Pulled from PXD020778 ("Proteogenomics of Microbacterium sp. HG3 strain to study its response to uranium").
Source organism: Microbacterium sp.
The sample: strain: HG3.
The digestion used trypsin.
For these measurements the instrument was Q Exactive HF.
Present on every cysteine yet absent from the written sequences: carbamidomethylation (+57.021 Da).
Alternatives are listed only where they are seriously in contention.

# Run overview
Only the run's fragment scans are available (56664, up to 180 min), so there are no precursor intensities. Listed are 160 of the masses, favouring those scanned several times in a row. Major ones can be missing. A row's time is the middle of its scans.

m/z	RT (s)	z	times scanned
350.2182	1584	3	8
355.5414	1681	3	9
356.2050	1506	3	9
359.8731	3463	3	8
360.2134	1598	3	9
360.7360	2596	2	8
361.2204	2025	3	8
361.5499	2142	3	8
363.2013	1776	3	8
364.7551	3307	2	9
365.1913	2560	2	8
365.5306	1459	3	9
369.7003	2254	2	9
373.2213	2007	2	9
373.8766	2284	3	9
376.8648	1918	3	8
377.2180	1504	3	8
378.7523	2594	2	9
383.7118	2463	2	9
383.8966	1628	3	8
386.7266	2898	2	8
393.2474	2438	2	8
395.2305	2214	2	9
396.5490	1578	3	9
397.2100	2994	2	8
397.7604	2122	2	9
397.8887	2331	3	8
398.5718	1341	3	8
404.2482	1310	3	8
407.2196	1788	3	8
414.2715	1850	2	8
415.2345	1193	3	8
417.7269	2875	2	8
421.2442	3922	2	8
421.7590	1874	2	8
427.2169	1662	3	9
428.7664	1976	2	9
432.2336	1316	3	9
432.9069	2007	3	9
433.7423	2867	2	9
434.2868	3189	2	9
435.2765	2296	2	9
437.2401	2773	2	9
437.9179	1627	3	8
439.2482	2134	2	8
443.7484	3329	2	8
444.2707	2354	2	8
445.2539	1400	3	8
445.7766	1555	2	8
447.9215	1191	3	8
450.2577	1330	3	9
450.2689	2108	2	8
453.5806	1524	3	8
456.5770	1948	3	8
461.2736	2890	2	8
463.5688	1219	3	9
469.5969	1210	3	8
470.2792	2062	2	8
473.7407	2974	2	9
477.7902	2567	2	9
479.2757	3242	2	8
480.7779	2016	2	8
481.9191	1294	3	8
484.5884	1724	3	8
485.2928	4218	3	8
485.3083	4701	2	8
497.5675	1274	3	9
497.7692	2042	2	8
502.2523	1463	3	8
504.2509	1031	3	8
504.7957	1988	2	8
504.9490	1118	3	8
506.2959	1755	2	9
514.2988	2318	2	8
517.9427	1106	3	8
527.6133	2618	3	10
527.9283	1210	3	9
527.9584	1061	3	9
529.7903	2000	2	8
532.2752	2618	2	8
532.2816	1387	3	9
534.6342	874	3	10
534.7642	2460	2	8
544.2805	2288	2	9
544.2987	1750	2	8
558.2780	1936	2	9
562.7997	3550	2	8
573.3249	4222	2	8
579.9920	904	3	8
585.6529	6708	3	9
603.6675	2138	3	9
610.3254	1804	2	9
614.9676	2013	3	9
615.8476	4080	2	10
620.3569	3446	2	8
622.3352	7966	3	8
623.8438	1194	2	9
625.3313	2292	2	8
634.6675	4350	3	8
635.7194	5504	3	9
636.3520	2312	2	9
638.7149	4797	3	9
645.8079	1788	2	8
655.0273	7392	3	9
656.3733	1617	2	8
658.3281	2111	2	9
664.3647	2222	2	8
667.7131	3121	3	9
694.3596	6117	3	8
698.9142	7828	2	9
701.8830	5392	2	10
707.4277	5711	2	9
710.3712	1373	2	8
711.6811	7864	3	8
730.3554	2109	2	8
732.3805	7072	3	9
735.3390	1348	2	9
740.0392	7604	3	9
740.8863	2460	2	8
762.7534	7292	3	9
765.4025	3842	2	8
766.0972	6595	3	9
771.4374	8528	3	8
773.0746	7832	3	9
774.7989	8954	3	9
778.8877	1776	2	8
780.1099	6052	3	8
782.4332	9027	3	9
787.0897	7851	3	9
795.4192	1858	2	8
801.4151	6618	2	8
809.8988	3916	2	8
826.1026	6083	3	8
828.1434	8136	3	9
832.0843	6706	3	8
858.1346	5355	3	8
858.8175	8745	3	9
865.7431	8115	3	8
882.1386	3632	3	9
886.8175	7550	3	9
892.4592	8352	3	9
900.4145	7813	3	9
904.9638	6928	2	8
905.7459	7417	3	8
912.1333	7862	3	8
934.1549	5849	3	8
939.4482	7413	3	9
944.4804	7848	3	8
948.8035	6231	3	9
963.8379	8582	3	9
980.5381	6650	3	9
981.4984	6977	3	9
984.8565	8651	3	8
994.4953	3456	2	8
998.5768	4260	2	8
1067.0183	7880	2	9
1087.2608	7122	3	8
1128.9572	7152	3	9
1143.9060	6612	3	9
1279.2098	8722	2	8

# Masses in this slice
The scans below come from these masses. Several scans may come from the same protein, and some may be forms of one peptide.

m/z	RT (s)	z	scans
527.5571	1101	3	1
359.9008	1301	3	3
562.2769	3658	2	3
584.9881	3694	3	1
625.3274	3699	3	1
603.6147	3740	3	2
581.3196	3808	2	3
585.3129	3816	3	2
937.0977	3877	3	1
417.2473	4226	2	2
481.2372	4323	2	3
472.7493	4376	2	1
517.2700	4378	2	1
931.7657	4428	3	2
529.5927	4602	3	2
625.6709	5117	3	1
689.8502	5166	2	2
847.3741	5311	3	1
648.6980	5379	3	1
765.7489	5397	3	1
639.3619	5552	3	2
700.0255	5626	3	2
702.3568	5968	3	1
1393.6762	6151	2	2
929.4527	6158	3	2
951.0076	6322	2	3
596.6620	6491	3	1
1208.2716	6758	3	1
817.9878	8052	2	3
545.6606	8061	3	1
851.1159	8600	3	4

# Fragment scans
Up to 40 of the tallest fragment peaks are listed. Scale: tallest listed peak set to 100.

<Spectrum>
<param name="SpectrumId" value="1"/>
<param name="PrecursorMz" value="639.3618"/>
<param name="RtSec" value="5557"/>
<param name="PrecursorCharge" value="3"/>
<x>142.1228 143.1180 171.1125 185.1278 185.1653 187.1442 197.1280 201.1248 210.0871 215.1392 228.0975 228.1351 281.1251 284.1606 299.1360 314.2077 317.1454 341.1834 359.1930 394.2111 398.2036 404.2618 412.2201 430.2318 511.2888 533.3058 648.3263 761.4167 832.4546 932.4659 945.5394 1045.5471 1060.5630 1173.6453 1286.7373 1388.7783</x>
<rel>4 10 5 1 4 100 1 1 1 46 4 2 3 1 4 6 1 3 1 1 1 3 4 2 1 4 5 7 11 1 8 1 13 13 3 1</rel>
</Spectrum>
Marked peaks:
- y3, 404.2618
- y4, 533.3058
- y5, 648.3263
- y6, 761.4167
- y7, 832.4546
- y8, 945.5394
- y9, 1060.5630
- y10, 1173.6453
- y11, 1286.7373
- b2, 215.1392
- b3, 314.2077
- b2-H2O, 197.1280
- b6-H2O, 511.2888
- a2, 187.1442
- VA-CO internal, 143.1180
- VA internal, 171.1125
- LA internal, 185.1278
- VAG internal, 228.1351
- AGST internal, 317.1454
- GSTI internal, 359.1930
Peptide call: TLVAGSTILDLALDETRK (99%)
From: Alanine--tRNA ligase (alaS, A0AAJ5VE48, Microbacterium maritypicum)

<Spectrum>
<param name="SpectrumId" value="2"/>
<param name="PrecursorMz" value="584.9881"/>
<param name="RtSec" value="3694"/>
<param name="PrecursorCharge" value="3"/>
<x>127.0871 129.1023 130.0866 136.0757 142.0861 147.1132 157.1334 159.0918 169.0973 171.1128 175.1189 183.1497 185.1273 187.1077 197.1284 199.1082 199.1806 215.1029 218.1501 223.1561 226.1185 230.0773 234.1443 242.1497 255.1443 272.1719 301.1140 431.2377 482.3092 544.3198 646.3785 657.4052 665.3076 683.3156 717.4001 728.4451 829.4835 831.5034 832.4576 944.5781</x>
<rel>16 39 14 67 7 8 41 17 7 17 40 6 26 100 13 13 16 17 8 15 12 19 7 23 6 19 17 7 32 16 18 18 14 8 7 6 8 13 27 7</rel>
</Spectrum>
Marked peaks:
- y1, 175.1189
- y3, 431.2377
- y4, 544.3198
- y5, 657.4052
- y6, 728.4451
- y7, 829.4835
- b6, 683.3156
- b6-H2O, 665.3076
Peptide call: MHEALTLQTALLQQR (99%)
From: Probable DNA 3'-5' helicase RecG (PWF71_09090, A0AAJ5SGT8, Microbacterium maritypicum)

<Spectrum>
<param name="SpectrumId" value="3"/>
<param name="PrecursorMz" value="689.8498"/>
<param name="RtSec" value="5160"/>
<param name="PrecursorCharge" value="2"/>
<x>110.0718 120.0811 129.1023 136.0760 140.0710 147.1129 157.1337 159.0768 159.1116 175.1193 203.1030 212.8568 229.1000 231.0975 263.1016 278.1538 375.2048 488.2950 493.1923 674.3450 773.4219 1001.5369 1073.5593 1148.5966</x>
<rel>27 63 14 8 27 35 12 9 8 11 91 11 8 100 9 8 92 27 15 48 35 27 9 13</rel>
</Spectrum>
Marked peaks:
- y1, 147.1129
- y2, 278.1538
- y3, 375.2048
- y4, 488.2950
- y6, 674.3450
- y7, 773.4219
- y9, 1001.5369
- y10, 1148.5966
- b2, 231.0975
- b4, 493.1923
- y1-H2O, 129.1023
- a2, 203.1030
- PM internal, 229.1000
- FD internal, 263.1016
- Imm-F, 120.0811
Peptide call: TEFDIVGELPMK (99%)
From: Alanine--tRNA ligase (alaS, A0AAJ5VE48, Microbacterium maritypicum)

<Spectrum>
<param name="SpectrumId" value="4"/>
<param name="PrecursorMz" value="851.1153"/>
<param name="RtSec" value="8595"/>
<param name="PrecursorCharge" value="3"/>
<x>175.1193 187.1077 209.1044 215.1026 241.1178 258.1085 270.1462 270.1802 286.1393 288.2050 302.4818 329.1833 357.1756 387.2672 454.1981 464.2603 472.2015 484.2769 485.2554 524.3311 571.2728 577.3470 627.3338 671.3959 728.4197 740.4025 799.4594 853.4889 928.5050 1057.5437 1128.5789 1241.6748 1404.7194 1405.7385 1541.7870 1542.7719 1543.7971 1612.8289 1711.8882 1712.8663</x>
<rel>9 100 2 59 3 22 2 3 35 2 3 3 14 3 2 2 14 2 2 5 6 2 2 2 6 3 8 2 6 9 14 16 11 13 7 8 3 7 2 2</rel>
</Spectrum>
Marked peaks:
- y1, 175.1193
- y2, 288.2050
- y3, 387.2672
- y4, 524.3311
- y5, 671.3959
- y6, 728.4197
- y7, 799.4594
- y8, 928.5050
- y9, 1057.5437
- y10, 1128.5789
- y11, 1241.6748
- y12, 1404.7194
- y13, 1541.7870
- y14, 1612.8289
- y15, 1711.8882
- b2, 215.1026
- b3, 286.1393
- b4, 357.1756
- b5, 472.2015
- b6, 571.2728
- b5-H2O, 454.1981
- b14-H2O, 1405.7385
- a2, 187.1077
- a4, 329.1833
- AH internal, 209.1044
- AAD internal, 258.1085
- VLG internal, 270.1802
Peptide call: DVAADVLGVVAHYLAEEAGFHVLR (99%)

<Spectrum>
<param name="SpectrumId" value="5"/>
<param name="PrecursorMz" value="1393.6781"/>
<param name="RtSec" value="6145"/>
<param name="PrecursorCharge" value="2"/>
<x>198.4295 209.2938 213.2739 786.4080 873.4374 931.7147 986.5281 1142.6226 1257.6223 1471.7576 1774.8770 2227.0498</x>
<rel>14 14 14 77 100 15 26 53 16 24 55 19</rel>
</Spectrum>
Marked peaks:
- y7, 786.4080
- y8, 873.4374
- y9, 986.5281
- y11, 1142.6226
- y12, 1257.6223
- y14, 1471.7576
- y17, 1774.8770
- y21, 2227.0498
Peptide call: MDSLLTSTYSSETLDGVLSPNDTLAR (45%) or MDSILTSTYSSETLDGVLSPNDTLAR (45%)
I/L variants: identical fragment masses.

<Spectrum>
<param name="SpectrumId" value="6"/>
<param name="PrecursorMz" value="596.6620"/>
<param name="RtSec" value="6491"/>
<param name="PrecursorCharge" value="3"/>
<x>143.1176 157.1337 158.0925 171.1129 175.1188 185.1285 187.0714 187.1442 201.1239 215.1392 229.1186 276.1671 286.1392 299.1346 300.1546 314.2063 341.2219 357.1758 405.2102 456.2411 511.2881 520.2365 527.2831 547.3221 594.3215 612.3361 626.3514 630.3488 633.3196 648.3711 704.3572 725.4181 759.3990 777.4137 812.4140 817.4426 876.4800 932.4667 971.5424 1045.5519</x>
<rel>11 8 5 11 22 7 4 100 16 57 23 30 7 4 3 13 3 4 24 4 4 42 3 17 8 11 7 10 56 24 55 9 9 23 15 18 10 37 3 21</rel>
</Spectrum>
Compared with scan 1, this peptide measures about 128.10 Da lighter. Shared peaks include that scan's b2 and b3. Moved by the same mass: that scan's y3 to 276.1671 (y2 here), y4 to 405.2102 (y3 here), y5 to 520.2365 (y4 here), y6 to 633.3196 (y5 here), y7 to 704.3572 (y6 here).
Marked peaks:
- y1, 175.1188
- y2, 276.1671
- y3, 405.2102
- y4, 520.2365
- y5, 633.3196
- y6, 704.3572
- y7, 817.4426
- y8, 932.4667
- y9, 1045.5519
- b2, 215.1392
- b3, 314.2063
- b7, 630.3488
- b10, 971.5424
- y1-NH3, 158.0925
- b6-H2O, 511.2881
- b7-H2O, 612.3361
- b8-H2O, 725.4181
- a2, 187.1442
- LA-CO internal, 157.1337
- LA internal, 185.1285
- LD-CO internal, 201.1239
- LD internal, 229.1186
- DLA internal, 300.1546
Peptide call: TLVAGSTILDLALDETR (99%)
From: Alanine--tRNA ligase (alaS, A0AAJ5VE48, Microbacterium maritypicum)
Probably co-isolated: LGVADAVADVVETGTTLR [z=3] - b2 171.1129, b6 527.2831, y5 547.3221, b7 626.3514, y6 648.3711, y7 777.4137, b9 812.4140, y8 876.4800

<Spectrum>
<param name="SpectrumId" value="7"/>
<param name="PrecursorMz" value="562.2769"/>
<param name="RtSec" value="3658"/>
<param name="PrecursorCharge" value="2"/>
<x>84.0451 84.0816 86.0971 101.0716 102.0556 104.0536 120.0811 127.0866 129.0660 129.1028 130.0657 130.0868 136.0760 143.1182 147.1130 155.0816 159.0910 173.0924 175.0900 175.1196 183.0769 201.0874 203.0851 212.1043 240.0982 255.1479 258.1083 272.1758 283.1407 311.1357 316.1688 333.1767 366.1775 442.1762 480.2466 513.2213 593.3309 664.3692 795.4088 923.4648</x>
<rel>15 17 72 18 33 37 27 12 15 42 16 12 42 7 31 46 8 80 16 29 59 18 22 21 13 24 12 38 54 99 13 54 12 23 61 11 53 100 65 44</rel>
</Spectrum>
Marked peaks:
- y1, 147.1130
- y3, 333.1767
- y4, 480.2466
- y5, 593.3309
- y6, 664.3692
- y7, 795.4088
- y9, 923.4648
- b2, 201.0874
- b3, 258.1083
- y1-H2O, 129.1028
- y1-NH3, 130.0868
- b2-H2O, 183.0769
- b3-H2O, 240.0982
- b4-H2O, 311.1357
- b5-H2O, 442.1762
- a1, 102.0556
- a2, 173.0924
- AG-CO internal, 101.0716
- AG internal, 129.0660
- AM-CO internal, 175.0900
- AM internal, 203.0851
- MAL internal, 316.1688
- Imm-E-H2O, 84.0451
- Imm-K-NH3, 84.0816
- Imm-L/I, 86.0971
- Imm-M, 104.0536
- Imm-F, 120.0811
Peptide call: EAGAMALFGEK (99%)
From: Alanine--tRNA ligase (alaS, A0AAJ5VE48, Microbacterium maritypicum)

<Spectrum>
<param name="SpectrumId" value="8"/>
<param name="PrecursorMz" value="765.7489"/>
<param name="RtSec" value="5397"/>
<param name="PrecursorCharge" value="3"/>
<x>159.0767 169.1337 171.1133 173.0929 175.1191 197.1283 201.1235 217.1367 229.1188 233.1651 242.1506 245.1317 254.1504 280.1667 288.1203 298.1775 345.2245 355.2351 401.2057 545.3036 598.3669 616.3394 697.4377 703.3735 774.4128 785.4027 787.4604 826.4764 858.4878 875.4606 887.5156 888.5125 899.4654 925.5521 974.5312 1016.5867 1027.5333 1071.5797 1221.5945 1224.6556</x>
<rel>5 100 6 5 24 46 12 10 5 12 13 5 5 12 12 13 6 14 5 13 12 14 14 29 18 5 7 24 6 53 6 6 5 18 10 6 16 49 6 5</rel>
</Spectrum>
Marked peaks:
- y1, 175.1191
- y3, 345.2245
- y5, 545.3036
- y6, 616.3394
- y7, 703.3735
- y8, 774.4128
- y9, 875.4606
- y10, 974.5312
- y11, 1071.5797
- b2, 171.1133
- b3, 242.1506
- b4, 355.2351
- b8, 785.4027
- b10, 1027.5333
- AS internal, 159.0767
- PV-CO internal, 169.1337
- TA internal, 173.0929
- PV internal, 197.1283
- SL internal, 201.1235
- LD internal, 229.1188
- PVT-H2O internal, 280.1667
- PVT internal, 298.1775
Peptide call: LGAILDDSLEPVPVTASAAEVAR picked at isotope +1 (99%)
From: CBS domain-containing protein (F6W70_05555, A0A4Y4B508, Microbacterium maritypicum)

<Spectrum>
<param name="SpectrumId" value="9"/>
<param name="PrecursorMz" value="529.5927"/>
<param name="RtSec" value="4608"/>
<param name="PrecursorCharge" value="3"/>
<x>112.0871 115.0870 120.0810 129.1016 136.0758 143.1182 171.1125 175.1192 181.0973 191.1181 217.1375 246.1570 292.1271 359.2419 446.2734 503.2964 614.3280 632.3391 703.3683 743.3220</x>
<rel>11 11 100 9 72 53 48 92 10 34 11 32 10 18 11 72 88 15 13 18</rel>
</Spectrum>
Marked peaks: no ion series assigned
Peptide call: no reliable match

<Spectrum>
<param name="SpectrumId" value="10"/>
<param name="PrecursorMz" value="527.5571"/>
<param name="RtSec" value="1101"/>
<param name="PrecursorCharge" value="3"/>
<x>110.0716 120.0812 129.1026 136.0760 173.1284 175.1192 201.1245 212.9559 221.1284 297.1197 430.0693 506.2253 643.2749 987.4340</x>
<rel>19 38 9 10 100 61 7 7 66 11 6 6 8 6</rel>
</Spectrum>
Marked peaks:
- y1, 175.1192
- y4, 506.2253
- y5, 643.2749
- y8, 987.4340
- a2, 221.1284
- Imm-H, 110.0716
- Imm-F, 120.0812
Peptide call: TFGCQMNVHDSER (90%)
From: tRNA-2-methylthio-N(6)-dimethylallyladenosine synthase (miaB, A0A4Y3QHP4, Microbacterium testaceum)

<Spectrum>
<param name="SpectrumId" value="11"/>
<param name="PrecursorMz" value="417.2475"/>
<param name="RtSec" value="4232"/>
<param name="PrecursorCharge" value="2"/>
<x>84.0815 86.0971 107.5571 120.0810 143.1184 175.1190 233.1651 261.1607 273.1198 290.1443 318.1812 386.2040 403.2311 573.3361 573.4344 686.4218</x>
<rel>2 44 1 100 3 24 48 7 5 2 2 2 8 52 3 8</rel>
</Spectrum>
Marked peaks:
- y1, 175.1190
- y2, 290.1443
- y3, 403.2311
- y5, 573.3361
- y6, 686.4218
- b2, 261.1607
- b3, 318.1812
- y2-NH3, 273.1198
- y3-NH3, 386.2040
- a2, 233.1651
- Imm-L/I, 86.0971
- Imm-F, 120.0810
Peptide call: FLGILDR (99%)
From: tRNA-2-methylthio-N(6)-dimethylallyladenosine synthase (miaB, A0A4Y3QHP4, Microbacterium testaceum)

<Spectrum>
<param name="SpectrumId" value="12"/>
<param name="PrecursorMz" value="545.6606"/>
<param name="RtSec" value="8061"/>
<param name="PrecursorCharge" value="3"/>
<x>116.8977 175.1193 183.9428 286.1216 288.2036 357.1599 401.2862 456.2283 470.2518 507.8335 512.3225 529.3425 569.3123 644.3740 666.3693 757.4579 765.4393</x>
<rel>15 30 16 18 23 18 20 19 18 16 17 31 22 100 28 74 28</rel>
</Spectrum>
Marked peaks:
- y1, 175.1193
- y2, 288.2036
- y3, 401.2862
- y4, 529.3425
- y5, 644.3740
- y6, 757.4579
- b7, 666.3693
- b8, 765.4393
- y4-NH3, 512.3225
- PGM internal, 286.1216
- PGMA internal, 357.1599
- PGMAV internal, 456.2283
- PGMAVL internal, 569.3123
Peptide call: LPVPGMAVLLDQLLR (80%) or IPVPGMAVLLDQLLR (15%)
I/L variants: identical fragment masses.
From: DUF2183 domain-containing protein (F6W70_09725, A0AAD4A0I6, Microbacterium maritypicum)

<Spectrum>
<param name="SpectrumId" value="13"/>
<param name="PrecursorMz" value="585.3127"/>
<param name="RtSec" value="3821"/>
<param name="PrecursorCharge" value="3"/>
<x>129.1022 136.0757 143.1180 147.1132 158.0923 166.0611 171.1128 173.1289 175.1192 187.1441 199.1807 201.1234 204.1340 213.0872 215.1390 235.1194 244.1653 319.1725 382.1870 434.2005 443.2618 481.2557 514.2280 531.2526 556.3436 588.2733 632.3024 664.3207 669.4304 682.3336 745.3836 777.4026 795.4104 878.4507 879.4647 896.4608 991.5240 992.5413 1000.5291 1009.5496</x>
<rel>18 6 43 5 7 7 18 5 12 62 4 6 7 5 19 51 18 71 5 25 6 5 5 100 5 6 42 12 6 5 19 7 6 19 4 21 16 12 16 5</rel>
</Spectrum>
Marked peaks:
- y1, 175.1192
- y3, 319.1725
- y4, 434.2005
- y5, 531.2526
- y6, 632.3024
- y7, 745.3836
- b2, 215.1390
- b9, 896.4608
- b10, 1009.5496
- y1-NH3, 158.0923
- y5-NH3, 514.2280
- b9-H2O, 878.4507
- a2, 187.1441
- SL-CO internal, 173.1289
- SL internal, 201.1234
- PD internal, 213.0872
- PH internal, 235.1194
- PHF internal, 382.1870
- PHFV internal, 481.2557
Peptide call: TIPHFVGGSLLTPDSGR (99%)
From: methylmalonate-semialdehyde dehydrogenase (CoA acylating) (F6W70_01650, A0AAD3ZZ49, Microbacterium maritypicum)

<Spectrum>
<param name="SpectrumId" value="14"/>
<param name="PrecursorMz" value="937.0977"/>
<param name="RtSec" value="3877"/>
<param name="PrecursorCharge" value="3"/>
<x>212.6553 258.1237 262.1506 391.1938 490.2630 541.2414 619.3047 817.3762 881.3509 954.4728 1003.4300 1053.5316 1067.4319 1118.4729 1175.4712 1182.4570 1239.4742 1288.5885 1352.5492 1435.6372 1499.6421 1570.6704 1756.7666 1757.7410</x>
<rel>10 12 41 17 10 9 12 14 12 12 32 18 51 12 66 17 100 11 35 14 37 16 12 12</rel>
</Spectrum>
Marked peaks:
- y2, 262.1506
- y3, 391.1938
- y4, 490.2630
- y5, 619.3047
- y9, 1067.4319
- y10, 1182.4570
- y11, 1239.4742
- y12, 1352.5492
- y13, 1499.6421
- y14, 1570.6704
- y15, 1756.7666
- b9, 954.4728
- b10, 1053.5316
- y9-CH4SO, 1003.4300
- y13-CH4SO, 1435.6372
- WA internal, 258.1237
Peptide call: GIKDTSQSHVWAFLGDGEM[Oxidation]DEVESR (99%)

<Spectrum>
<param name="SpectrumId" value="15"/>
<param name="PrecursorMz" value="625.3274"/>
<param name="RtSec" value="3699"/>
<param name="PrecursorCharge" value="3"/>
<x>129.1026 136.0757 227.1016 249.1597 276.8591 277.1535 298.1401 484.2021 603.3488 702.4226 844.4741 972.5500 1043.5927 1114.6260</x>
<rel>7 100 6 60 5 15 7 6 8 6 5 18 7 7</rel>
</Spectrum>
Marked peaks:
- y6, 603.3488
- y7, 702.4226
- y9, 844.4741
- y11, 972.5500
- y12, 1043.5927
- y13, 1114.6260
- b2, 277.1535
- y1-H2O, 129.1026
- a2, 249.1597
- PE internal, 227.1016
- PEA internal, 298.1401
- Imm-Y, 136.0757
Peptide call: YLDPEAAAAGAAAVAAQ[Deamidated]GKK (85%) or another sequence or form (15%)
From: Phosphoglyceromutase (NMQ05_13720, A0ACD4B3T7, Microbacterium maritypicum)

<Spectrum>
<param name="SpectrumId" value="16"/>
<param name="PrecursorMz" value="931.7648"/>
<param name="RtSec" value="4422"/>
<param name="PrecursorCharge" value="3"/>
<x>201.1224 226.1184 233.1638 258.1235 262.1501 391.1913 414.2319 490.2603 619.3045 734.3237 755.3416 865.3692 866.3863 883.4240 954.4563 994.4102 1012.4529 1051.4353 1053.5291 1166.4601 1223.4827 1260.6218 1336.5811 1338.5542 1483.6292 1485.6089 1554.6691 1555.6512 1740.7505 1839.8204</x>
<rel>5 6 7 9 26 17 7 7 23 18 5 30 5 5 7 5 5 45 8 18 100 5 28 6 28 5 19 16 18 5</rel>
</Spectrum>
Against scan 14, this peptide measures about 16.00 Da lighter. Shared peaks include that scan's b9, b10, y2, y3, y4 and y5. Shifted by that mass: that scan's y9 to 1051.4353, y10 to 1166.4601, y11 to 1223.4827, y13 to 1483.6292, y14 to 1554.6691.
Marked peaks:
- y2, 262.1501
- y3, 391.1913
- y4, 490.2603
- y5, 619.3045
- y6, 734.3237
- y7, 865.3692
- y8, 994.4102
- y9, 1051.4353
- y10, 1166.4601
- y11, 1223.4827
- y13, 1483.6292
- y14, 1554.6691
- y15, 1740.7505
- y16, 1839.8204
- b4, 414.2319
- b9, 954.4563
- b10, 1053.5291
- WA internal, 258.1235
Peptide call: GIKDTSQSHVWAFLGDGEMDEVESR (99%)

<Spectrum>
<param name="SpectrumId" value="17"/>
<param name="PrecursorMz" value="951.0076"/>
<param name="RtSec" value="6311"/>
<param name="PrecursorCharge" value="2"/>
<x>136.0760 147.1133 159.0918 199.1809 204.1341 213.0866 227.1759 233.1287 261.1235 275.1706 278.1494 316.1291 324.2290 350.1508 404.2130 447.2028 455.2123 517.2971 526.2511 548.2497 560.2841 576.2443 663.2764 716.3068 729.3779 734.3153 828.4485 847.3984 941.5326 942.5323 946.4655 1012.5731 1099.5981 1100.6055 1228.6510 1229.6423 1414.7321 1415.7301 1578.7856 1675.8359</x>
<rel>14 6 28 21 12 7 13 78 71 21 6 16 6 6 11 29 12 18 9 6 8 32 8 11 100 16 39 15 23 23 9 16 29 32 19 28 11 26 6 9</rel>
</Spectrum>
Marked peaks:
- y1, 147.1133
- y2, 204.1341
- y3, 275.1706
- y4, 404.2130
- y5, 517.2971
- y7, 729.3779
- y8, 828.4485
- y9, 941.5326
- y10, 1012.5731
- y11, 1099.5981
- y12, 1228.6510
- y13, 1414.7321
- b2, 227.1759
- b3, 324.2290
- a2, 199.1809
- PD internal, 213.0866
- PY-CO internal, 233.1287
- PY internal, 261.1235
- WE internal, 316.1291
- YW internal, 350.1508
- PYW internal, 447.2028
- PDLE internal, 455.2123
- PDLEA internal, 526.2511
- LPYW internal, 560.2841
- PYWE internal, 576.2443
- PYWES internal, 663.2764
- PYWESA internal, 734.3153
- Imm-Y, 136.0760
- Imm-W, 159.0918
- y9 isotope, 942.5323
- y11 isotope, 1100.6055
Peptide call: LLPYWESAIVPDLEAGK (99%)
From: Phosphoglyceromutase (NMQ05_13720, A0ACD4B3T7, Microbacterium maritypicum)

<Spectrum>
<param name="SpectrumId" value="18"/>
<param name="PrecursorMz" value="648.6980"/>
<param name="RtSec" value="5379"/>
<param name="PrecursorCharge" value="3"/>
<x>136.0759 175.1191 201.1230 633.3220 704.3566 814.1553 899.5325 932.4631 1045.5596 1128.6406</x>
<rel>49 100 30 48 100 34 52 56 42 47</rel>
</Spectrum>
Against scan 6, this peptide measures about 156.11 Da heavier. The peaks in common include scan 6's y1, y5, y6, y8 and y9.
Marked peaks:
- y1, 175.1191
- y5, 633.3220
- y6, 704.3566
- y8, 932.4631
- y9, 1045.5596
- b9, 899.5325
Peptide call: RTLVAGSTILDLALDETR (90%)
From: Alanine--tRNA ligase (alaS, A0AAJ5VE48, Microbacterium maritypicum)

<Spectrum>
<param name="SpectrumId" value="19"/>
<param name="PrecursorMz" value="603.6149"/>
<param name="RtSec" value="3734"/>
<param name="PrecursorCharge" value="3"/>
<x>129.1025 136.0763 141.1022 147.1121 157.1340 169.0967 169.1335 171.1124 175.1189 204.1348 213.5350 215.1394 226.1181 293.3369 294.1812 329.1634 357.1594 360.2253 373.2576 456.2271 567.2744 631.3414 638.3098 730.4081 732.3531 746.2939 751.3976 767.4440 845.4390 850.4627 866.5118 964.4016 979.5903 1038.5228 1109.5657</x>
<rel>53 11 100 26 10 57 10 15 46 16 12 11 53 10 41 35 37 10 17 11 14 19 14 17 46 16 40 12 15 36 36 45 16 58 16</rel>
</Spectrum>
Marked peaks:
- y1, 175.1189
- y3, 373.2576
- y6, 732.3531
- y7, 845.4390
- b6, 746.2939
- b8, 964.4016
- y11-H2O++, 638.3098
Peptide call: DDERTEFALEDDVVR (90%)

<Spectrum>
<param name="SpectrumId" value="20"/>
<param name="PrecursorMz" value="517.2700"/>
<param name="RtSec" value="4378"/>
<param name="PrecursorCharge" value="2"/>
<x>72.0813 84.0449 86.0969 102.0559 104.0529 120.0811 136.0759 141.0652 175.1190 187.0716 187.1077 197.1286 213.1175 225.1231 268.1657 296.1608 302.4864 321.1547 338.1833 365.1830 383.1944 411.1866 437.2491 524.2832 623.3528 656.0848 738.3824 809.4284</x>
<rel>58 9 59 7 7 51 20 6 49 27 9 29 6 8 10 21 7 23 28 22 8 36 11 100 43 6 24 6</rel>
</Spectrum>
Marked peaks:
- y1, 175.1190
- y2, 338.1833
- y3, 437.2491
- y4, 524.2832
- y5, 623.3528
- y6, 738.3824
- b2, 225.1231
- b3, 296.1608
- b4, 411.1866
- y2-NH3, 321.1547
- a1, 84.0449
- a2, 197.1286
- a3, 268.1657
- a4, 383.1944
- AD internal, 187.0716
- VS internal, 187.1077
- Imm-V, 72.0813
- Imm-L/I, 86.0969
- Imm-Y, 136.0759
Peptide call: [Gln->pyro-Glu]-QLADVSVYR (99%)
From: Alanine--tRNA ligase (alaS, A0AAJ5VE48, Microbacterium maritypicum)

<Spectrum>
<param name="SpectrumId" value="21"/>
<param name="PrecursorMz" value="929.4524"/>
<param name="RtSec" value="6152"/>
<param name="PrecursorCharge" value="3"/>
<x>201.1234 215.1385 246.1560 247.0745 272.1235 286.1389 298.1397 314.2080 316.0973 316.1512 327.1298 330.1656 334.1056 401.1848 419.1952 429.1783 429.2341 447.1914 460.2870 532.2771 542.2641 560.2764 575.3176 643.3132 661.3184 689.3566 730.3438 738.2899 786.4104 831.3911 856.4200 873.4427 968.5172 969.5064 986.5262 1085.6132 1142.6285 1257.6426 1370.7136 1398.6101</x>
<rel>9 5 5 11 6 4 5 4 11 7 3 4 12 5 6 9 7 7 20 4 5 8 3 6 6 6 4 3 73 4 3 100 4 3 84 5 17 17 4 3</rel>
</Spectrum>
Marked peaks:
- y2, 246.1560
- y4, 460.2870
- y5, 575.3176
- y6, 689.3566
- y7, 786.4104
- y8, 873.4427
- y9, 986.5262
- y12, 1257.6426
- y13, 1370.7136
- b2, 247.0745
- b3, 334.1056
- b4, 447.1914
- b5, 560.2764
- b6, 661.3184
- y8-NH3, 856.4200
- y9-H2O, 968.5172
- y9-NH3, 969.5064
- b3-H2O, 316.0973
- b4-H2O, 429.1783
- b5-H2O, 542.2641
- b6-H2O, 643.3132
- b7-H2O, 730.3438
- b8-H2O, 831.3911
- b13-H2O, 1398.6101
- a4, 419.1952
- a5, 532.2771
- SL internal, 201.1234
- LT internal, 215.1385
- DGV internal, 272.1235
- LDG internal, 286.1389
- DSL-H2O internal, 298.1397
- SLL internal, 314.2080
- DSL internal, 316.1512
- PND internal, 327.1298
- TLD internal, 330.1656
- DSLL internal, 429.2341
Peptide call: MDSLLTSTYSSETLDGVLSPNDTLAR (50%) or MDSILTSTYSSETLDGVLSPNDTLAR (50%)
I/L variants: identical fragment masses.

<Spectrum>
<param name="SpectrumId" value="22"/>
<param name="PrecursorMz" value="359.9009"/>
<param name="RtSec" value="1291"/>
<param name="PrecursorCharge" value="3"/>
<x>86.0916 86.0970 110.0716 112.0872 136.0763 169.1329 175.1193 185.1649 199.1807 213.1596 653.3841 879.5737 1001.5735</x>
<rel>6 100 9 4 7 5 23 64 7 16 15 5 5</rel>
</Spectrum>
Marked peaks:
- y1, 175.1193
- y5, 653.3841
- b2, 213.1596
- a2, 185.1649
- Imm-L/I, 86.0970
- Imm-R-NH3, 112.0872
Peptide call: VLIVPPQRR (90%)
From: DUF2183 domain-containing protein (F6W70_09725, A0AAD4A0I6, Microbacterium maritypicum)

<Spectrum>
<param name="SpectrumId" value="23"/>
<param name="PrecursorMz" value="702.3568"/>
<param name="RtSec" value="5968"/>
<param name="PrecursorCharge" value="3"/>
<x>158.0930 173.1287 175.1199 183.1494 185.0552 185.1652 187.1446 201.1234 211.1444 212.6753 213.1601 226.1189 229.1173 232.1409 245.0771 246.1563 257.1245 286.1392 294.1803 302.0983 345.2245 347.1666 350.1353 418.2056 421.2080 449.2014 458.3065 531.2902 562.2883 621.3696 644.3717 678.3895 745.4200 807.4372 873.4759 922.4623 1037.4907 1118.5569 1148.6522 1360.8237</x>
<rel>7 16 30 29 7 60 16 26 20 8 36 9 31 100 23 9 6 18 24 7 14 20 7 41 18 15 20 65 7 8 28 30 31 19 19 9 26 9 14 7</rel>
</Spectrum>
Marked peaks:
- y1, 175.1199
- y2, 232.1409
- y3, 347.1666
- y4, 418.2056
- y5, 531.2902
- y6, 644.3717
- y7, 745.4200
- y9, 873.4759
- b2, 229.1173
- b3, 286.1392
- b4, 449.2014
- b5, 562.2883
- y1-NH3, 158.0930
- a2, 201.1234
- a4, 421.2080
- DE internal, 245.0771
- QQ internal, 257.1245
- DEG internal, 302.0983
- EGY internal, 350.1353
Peptide call: VEGYIQQGIDEGATLLADGR (99%)
From: methylmalonate-semialdehyde dehydrogenase (CoA acylating) (F6W70_01650, A0AAD3ZZ49, Microbacterium maritypicum)

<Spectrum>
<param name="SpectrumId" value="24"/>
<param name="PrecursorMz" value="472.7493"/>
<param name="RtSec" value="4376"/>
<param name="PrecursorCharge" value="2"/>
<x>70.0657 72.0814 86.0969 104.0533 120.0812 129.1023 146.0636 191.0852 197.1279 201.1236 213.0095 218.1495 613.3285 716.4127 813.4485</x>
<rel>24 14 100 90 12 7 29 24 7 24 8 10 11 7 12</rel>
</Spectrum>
Marked peaks:
- y2, 218.1495
- y5, 613.3285
- y7, 813.4485
- y1-H2O, 129.1023
- y2-NH3, 201.1236
- a2, 191.0852
- Imm-L/I, 86.0969
- Imm-M, 104.0533
- Imm-F, 120.0812
Peptide call: MSLTFFAK (90%)
From: Probable DNA 3'-5' helicase RecG (PWF71_09090, A0AAJ5SGT8, Microbacterium maritypicum)

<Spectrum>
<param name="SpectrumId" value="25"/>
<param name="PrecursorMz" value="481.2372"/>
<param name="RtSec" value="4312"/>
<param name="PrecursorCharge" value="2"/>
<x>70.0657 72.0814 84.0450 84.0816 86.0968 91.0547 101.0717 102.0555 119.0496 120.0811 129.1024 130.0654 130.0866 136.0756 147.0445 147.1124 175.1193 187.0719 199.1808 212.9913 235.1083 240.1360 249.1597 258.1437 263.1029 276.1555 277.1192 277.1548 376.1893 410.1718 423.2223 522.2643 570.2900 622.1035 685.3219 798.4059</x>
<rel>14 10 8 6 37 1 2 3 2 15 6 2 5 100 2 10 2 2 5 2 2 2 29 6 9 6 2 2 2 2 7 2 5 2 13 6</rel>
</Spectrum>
Marked peaks:
- y1, 147.1124
- y2, 276.1555
- y3, 423.2223
- y4, 570.2900
- y5, 685.3219
- y6, 798.4059
- b2, 277.1548
- y1-H2O, 129.1024
- y1-NH3, 130.0866
- y2-H2O, 258.1437
- a2, 249.1597
- DF-CO internal, 235.1083
- DF internal, 263.1029
- FE internal, 277.1192
- LDF internal, 376.1893
- DFF internal, 410.1718
- Imm-E-H2O, 84.0450
- Imm-K-NH3, 84.0816
- Imm-L/I, 86.0968
- Imm-E, 102.0555
- Imm-F, 120.0811
- Imm-Y, 136.0756
Peptide call: YLDFFEK (99%)
From: Alanine--tRNA ligase (alaS, A0AAJ5VE48, Microbacterium maritypicum)

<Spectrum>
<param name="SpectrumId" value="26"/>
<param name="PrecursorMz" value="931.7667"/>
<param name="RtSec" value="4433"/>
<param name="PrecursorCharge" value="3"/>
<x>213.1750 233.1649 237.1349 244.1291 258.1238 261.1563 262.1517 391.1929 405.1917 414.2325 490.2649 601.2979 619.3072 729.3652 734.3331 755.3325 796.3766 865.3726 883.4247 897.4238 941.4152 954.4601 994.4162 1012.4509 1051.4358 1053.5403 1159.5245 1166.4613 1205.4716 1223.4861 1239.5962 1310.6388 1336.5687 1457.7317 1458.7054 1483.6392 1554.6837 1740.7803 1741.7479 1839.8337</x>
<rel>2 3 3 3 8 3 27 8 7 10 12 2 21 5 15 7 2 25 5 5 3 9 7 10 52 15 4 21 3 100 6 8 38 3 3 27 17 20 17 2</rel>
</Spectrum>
Same precursor as scan 16 and at about the same time. Recurring here: that scan's y8, y9, y10, y11, y13, y14, y15 and y16.
Marked peaks:
- y2, 262.1517
- y3, 391.1929
- y4, 490.2649
- y5, 619.3072
- y6, 734.3331
- y7, 865.3726
- y8, 994.4162
- y9, 1051.4358
- y10, 1166.4613
- y11, 1223.4861
- y12, 1336.5687
- y13, 1483.6392
- y14, 1554.6837
- y15, 1740.7803
- y16, 1839.8337
- b4, 414.2325
- b9, 954.4601
- b10, 1053.5403
- b11, 1239.5962
- b12, 1310.6388
- b13, 1457.7317
- b13++, 729.3652
- y5-H2O, 601.2979
- y11-H2O, 1205.4716
- HV internal, 237.1349
- KD internal, 244.1291
- WA internal, 258.1238
- WAF internal, 405.1917
Peptide call: GIKDTSQSHVWAFLGDGEMDEVESR (99%)

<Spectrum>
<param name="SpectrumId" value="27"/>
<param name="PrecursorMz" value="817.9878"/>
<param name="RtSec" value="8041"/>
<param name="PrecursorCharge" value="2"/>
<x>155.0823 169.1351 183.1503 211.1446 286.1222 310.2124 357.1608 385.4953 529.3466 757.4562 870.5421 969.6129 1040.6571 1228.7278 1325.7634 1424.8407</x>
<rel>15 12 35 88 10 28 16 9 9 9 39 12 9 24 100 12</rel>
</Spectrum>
Marked peaks:
- y4, 529.3466
- y6, 757.4562
- y7, 870.5421
- y8, 969.6129
- y9, 1040.6571
- y11, 1228.7278
- y12, 1325.7634
- y13, 1424.8407
- b2, 211.1446
- b3, 310.2124
- a2, 183.1503
- PG internal, 155.0823
- PGM internal, 286.1222
- PGMA internal, 357.1608
Peptide call: LPVPGMAVLLDQLLR (85%) or IPVPGMAVLLDQLLR (15%)
I/L variants: identical fragment masses.
From: DUF2183 domain-containing protein (F6W70_09725, A0AAD4A0I6, Microbacterium maritypicum)

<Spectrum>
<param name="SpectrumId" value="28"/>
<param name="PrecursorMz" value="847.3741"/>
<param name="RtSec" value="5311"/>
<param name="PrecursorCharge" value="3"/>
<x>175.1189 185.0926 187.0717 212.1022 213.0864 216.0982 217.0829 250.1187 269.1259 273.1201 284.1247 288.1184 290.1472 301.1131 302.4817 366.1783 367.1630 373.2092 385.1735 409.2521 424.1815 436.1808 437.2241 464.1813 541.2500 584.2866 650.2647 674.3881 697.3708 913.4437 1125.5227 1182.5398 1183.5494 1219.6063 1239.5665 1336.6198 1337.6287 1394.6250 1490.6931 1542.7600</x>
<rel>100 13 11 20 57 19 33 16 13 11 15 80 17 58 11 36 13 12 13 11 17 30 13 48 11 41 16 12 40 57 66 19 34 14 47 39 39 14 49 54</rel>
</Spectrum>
Marked peaks:
- y1, 175.1189
- y2, 290.1472
- y4, 584.2866
- y5, 697.3708
- y7, 913.4437
- y9, 1125.5227
- y10, 1182.5398
- y11, 1239.5665
- y12, 1336.6198
- y14, 1490.6931
- b2, 187.0717
- b3, 301.1131
- b4, 464.1813
- b5, 650.2647
- a3, 273.1201
- a4, 436.1808
- PD-CO internal, 185.0926
- GPG internal, 212.1022
- PD internal, 213.0864
- NT internal, 216.0982
- SE internal, 217.0829
- GPGG internal, 269.1259
- PGPGG internal, 366.1783
- PGGPD internal, 424.1815
- y12 isotope, 1337.6287
Peptide call: ADNYWNTGQPGPGGPDSEIFFDR (99%)
From: Alanine--tRNA ligase (alaS, A0AAJ5VE48, Microbacterium maritypicum)

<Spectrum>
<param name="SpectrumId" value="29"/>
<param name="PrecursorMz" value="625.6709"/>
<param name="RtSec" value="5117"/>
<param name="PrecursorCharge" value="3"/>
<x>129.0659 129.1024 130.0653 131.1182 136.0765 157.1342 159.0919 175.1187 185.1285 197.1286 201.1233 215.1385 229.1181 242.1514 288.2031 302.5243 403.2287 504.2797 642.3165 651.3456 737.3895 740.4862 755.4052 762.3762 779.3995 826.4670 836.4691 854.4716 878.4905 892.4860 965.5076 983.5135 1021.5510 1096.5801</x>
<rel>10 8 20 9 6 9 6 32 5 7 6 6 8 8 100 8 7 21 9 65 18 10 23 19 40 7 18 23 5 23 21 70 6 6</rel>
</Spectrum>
Marked peaks:
- y1, 175.1187
- y2, 288.2031
- y3, 403.2287
- y4, 504.2797
- y5, 651.3456
- y6, 779.3995
- y7, 892.4860
- b5, 642.3165
- b6, 755.4052
- b7, 854.4716
- b8, 983.5135
- y6-NH3, 762.3762
- b6-H2O, 737.3895
- b7-H2O, 836.4691
- b8-H2O, 965.5076
- DI-CO internal, 201.1233
- DI internal, 229.1181
- QI internal, 242.1514
Peptide call: EQIRDIVELQFTDLR (99%)

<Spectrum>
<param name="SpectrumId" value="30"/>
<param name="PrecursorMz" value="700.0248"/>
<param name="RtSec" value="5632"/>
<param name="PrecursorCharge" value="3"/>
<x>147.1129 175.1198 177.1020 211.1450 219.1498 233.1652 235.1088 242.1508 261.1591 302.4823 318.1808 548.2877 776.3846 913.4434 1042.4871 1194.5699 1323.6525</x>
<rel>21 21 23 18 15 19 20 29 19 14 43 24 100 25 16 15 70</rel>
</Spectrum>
Marked peaks:
- y1, 175.1198
- y6, 776.3846
- y7, 913.4434
- y8, 1042.4871
- y11, 1323.6525
- b3, 242.1508
- PL internal, 211.1450
- SF internal, 235.1088
- FVA internal, 318.1808
- PLAEH internal, 548.2877
Peptide call: AGIESFVAPLAEHPGWFNR (90%)
From: Probable DNA 3'-5' helicase RecG (PWF71_09090, A0AAJ5SGT8, Microbacterium maritypicum)

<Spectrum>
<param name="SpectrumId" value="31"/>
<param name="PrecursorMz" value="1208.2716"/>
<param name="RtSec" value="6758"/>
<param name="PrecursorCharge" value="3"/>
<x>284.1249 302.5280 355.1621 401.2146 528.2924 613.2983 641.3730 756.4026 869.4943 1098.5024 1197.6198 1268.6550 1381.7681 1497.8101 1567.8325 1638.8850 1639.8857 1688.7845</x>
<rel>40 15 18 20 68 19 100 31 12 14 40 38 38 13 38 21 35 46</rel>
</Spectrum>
Marked peaks:
- y4, 528.2924
- y5, 641.3730
- y6, 756.4026
- y7, 869.4943
- y12, 1381.7681
- y14, 1567.8325
- y15, 1638.8850
- b4, 355.1621
- b11, 1098.5024
- PGE internal, 284.1249
- y15 isotope, 1639.8857
Peptide call: APGESQSAEQLVASYSELHAADLANTLLDLPQQR (90%)
From: CBS domain-containing protein (F6W70_05555, A0A4Y4B508, Microbacterium maritypicum)

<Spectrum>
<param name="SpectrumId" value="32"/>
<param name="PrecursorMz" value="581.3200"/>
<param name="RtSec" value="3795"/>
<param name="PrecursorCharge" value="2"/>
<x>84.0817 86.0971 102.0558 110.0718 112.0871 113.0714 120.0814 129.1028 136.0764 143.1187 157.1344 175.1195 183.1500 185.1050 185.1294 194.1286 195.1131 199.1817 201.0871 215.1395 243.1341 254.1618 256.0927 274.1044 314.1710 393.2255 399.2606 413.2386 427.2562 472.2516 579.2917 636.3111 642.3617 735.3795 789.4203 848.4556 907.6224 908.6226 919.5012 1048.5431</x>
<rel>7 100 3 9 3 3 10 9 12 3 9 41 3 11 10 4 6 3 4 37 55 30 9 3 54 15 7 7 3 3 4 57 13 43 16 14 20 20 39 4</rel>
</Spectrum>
Marked peaks:
- y1, 175.1195
- y3, 393.2255
- y5, 579.2917
- y6, 636.3111
- y7, 735.3795
- y9, 919.5012
- y10, 1048.5431
- b2, 243.1341
- b3, 314.1710
- b4, 427.2562
- a2, 215.1395
- a4, 399.2606
- AL-CO internal, 157.1344
- AL internal, 185.1294
- EA internal, 201.0871
- EALV internal, 413.2386
- Imm-L/I, 86.0971
- Imm-E, 102.0558
- Imm-R-NH3, 112.0871
- Imm-F, 120.0814
Peptide call: IEALVGADAFR (99%)
From: Alanine--tRNA ligase (alaS, A0AAJ5VE48, Microbacterium maritypicum)

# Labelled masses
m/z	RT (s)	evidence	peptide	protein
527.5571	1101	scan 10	TFGCQMNVHDSER	miaB
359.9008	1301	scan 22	VLIVPPQRR	DUF2183 domain-containing protein (A0AAD4A0I6)
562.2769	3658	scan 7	EAGAMALFGEK	alaS
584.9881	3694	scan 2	MHEALTLQTALLQQR	Probable DNA 3'-5' helicase RecG (A0AAJ5SGT8)
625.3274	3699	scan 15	YLDPEAAAAGAAAVAAQ[Deamidated]GKK	Phosphoglyceromutase (A0ACD4B3T7)
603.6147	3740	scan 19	DDERTEFALEDDVVR	-
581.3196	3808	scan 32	IEALVGADAFR	alaS
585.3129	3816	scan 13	TIPHFVGGSLLTPDSGR	methylmalonate-semialdehyde dehydrogenase (CoA acylating) (A0AAD3ZZ49)
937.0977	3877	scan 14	GIKDTSQSHVWAFLGDGEM[Oxidation]DEVESR	-
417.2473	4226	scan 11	FLGILDR	miaB
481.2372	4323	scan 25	YLDFFEK	alaS
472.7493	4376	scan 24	MSLTFFAK	Probable DNA 3'-5' helicase RecG (A0AAJ5SGT8)
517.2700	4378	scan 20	[Gln->pyro-Glu]-QLADVSVYR	alaS
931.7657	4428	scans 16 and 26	GIKDTSQSHVWAFLGDGEMDEVESR	-
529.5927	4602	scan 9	no label	-
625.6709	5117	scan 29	EQIRDIVELQFTDLR	-
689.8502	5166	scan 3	TEFDIVGELPMK	alaS
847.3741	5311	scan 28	ADNYWNTGQPGPGGPDSEIFFDR	alaS
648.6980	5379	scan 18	RTLVAGSTILDLALDETR	alaS
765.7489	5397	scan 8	LGAILDDSLEPVPVTASAAEVAR picked at isotope +1	CBS domain-containing protein (A0A4Y4B508)
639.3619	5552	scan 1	TLVAGSTILDLALDETRK	alaS
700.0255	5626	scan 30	AGIESFVAPLAEHPGWFNR	Probable DNA 3'-5' helicase RecG (A0AAJ5SGT8)
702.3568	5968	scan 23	VEGYIQQGIDEGATLLADGR	methylmalonate-semialdehyde dehydrogenase (CoA acylating) (A0AAD3ZZ49)
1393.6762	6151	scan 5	MDSLLTSTYSSETLDGVLSPNDTLAR (I or L uncertain)	-
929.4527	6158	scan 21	MDSLLTSTYSSETLDGVLSPNDTLAR (I or L uncertain)	-
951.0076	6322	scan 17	LLPYWESAIVPDLEAGK	Phosphoglyceromutase (A0ACD4B3T7)
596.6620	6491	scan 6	TLVAGSTILDLALDETR	alaS
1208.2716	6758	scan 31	APGESQSAEQLVASYSELHAADLANTLLDLPQQR	CBS domain-containing protein (A0A4Y4B508)
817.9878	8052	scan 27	LPVPGMAVLLDQLLR	DUF2183 domain-containing protein (A0AAD4A0I6)
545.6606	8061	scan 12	LPVPGMAVLLDQLLR (I or L uncertain)	DUF2183 domain-containing protein (A0AAD4A0I6)
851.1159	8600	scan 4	DVAADVLGVVAHYLAEEAGFHVLR	-

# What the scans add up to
- Scans 1, 3, 6, 7, 18, 20, 25, 28 and 32: 9 peptides of Alanine--tRNA ligase (alaS, A0AAJ5VE48, Microbacterium maritypicum). These scans cover residues 10-16, 156-178, 215-226, 366-384, 446-454, 645-655 and 703-713 of its 886 residues.
- Scans 2, 24 and 30: 3 peptides of Probable DNA 3'-5' helicase RecG (PWF71_09090, A0AAJ5SGT8, Microbacterium maritypicum). These scans cover residues 92-99, 228-242 and 458-476 of its 724 residues.
- Scans 8 and 31: 2 peptides of CBS domain-containing protein (F6W70_05555, A0A4Y4B508, Microbacterium maritypicum). These scans cover residues 158-191 and 347-369 of its 421 residues.
- Scans 10 and 11: 2 peptides of tRNA-2-methylthio-N(6)-dimethylallyladenosine synthase (miaB, A0A4Y3QHP4, Microbacterium testaceum). These scans cover residues 52-64 and 326-332 of its 537 residues.
- Scans 12, 22 and 27: 2 peptides of DUF2183 domain-containing protein (F6W70_09725, A0AAD4A0I6, Microbacterium maritypicum). These scans cover residues 55-63 and 179-193 of its 341 residues.
- Scans 13 and 23: 2 peptides of methylmalonate-semialdehyde dehydrogenase (CoA acylating) (F6W70_01650, A0AAD3ZZ49, Microbacterium maritypicum). These scans cover residues 4-20 and 334-353 of its 500 residues.
- Scans 15 and 17: 2 peptides of Phosphoglyceromutase (NMQ05_13720, A0ACD4B3T7, Microbacterium maritypicum). These scans cover residues 161-177 and 230-249 of its 249 residues.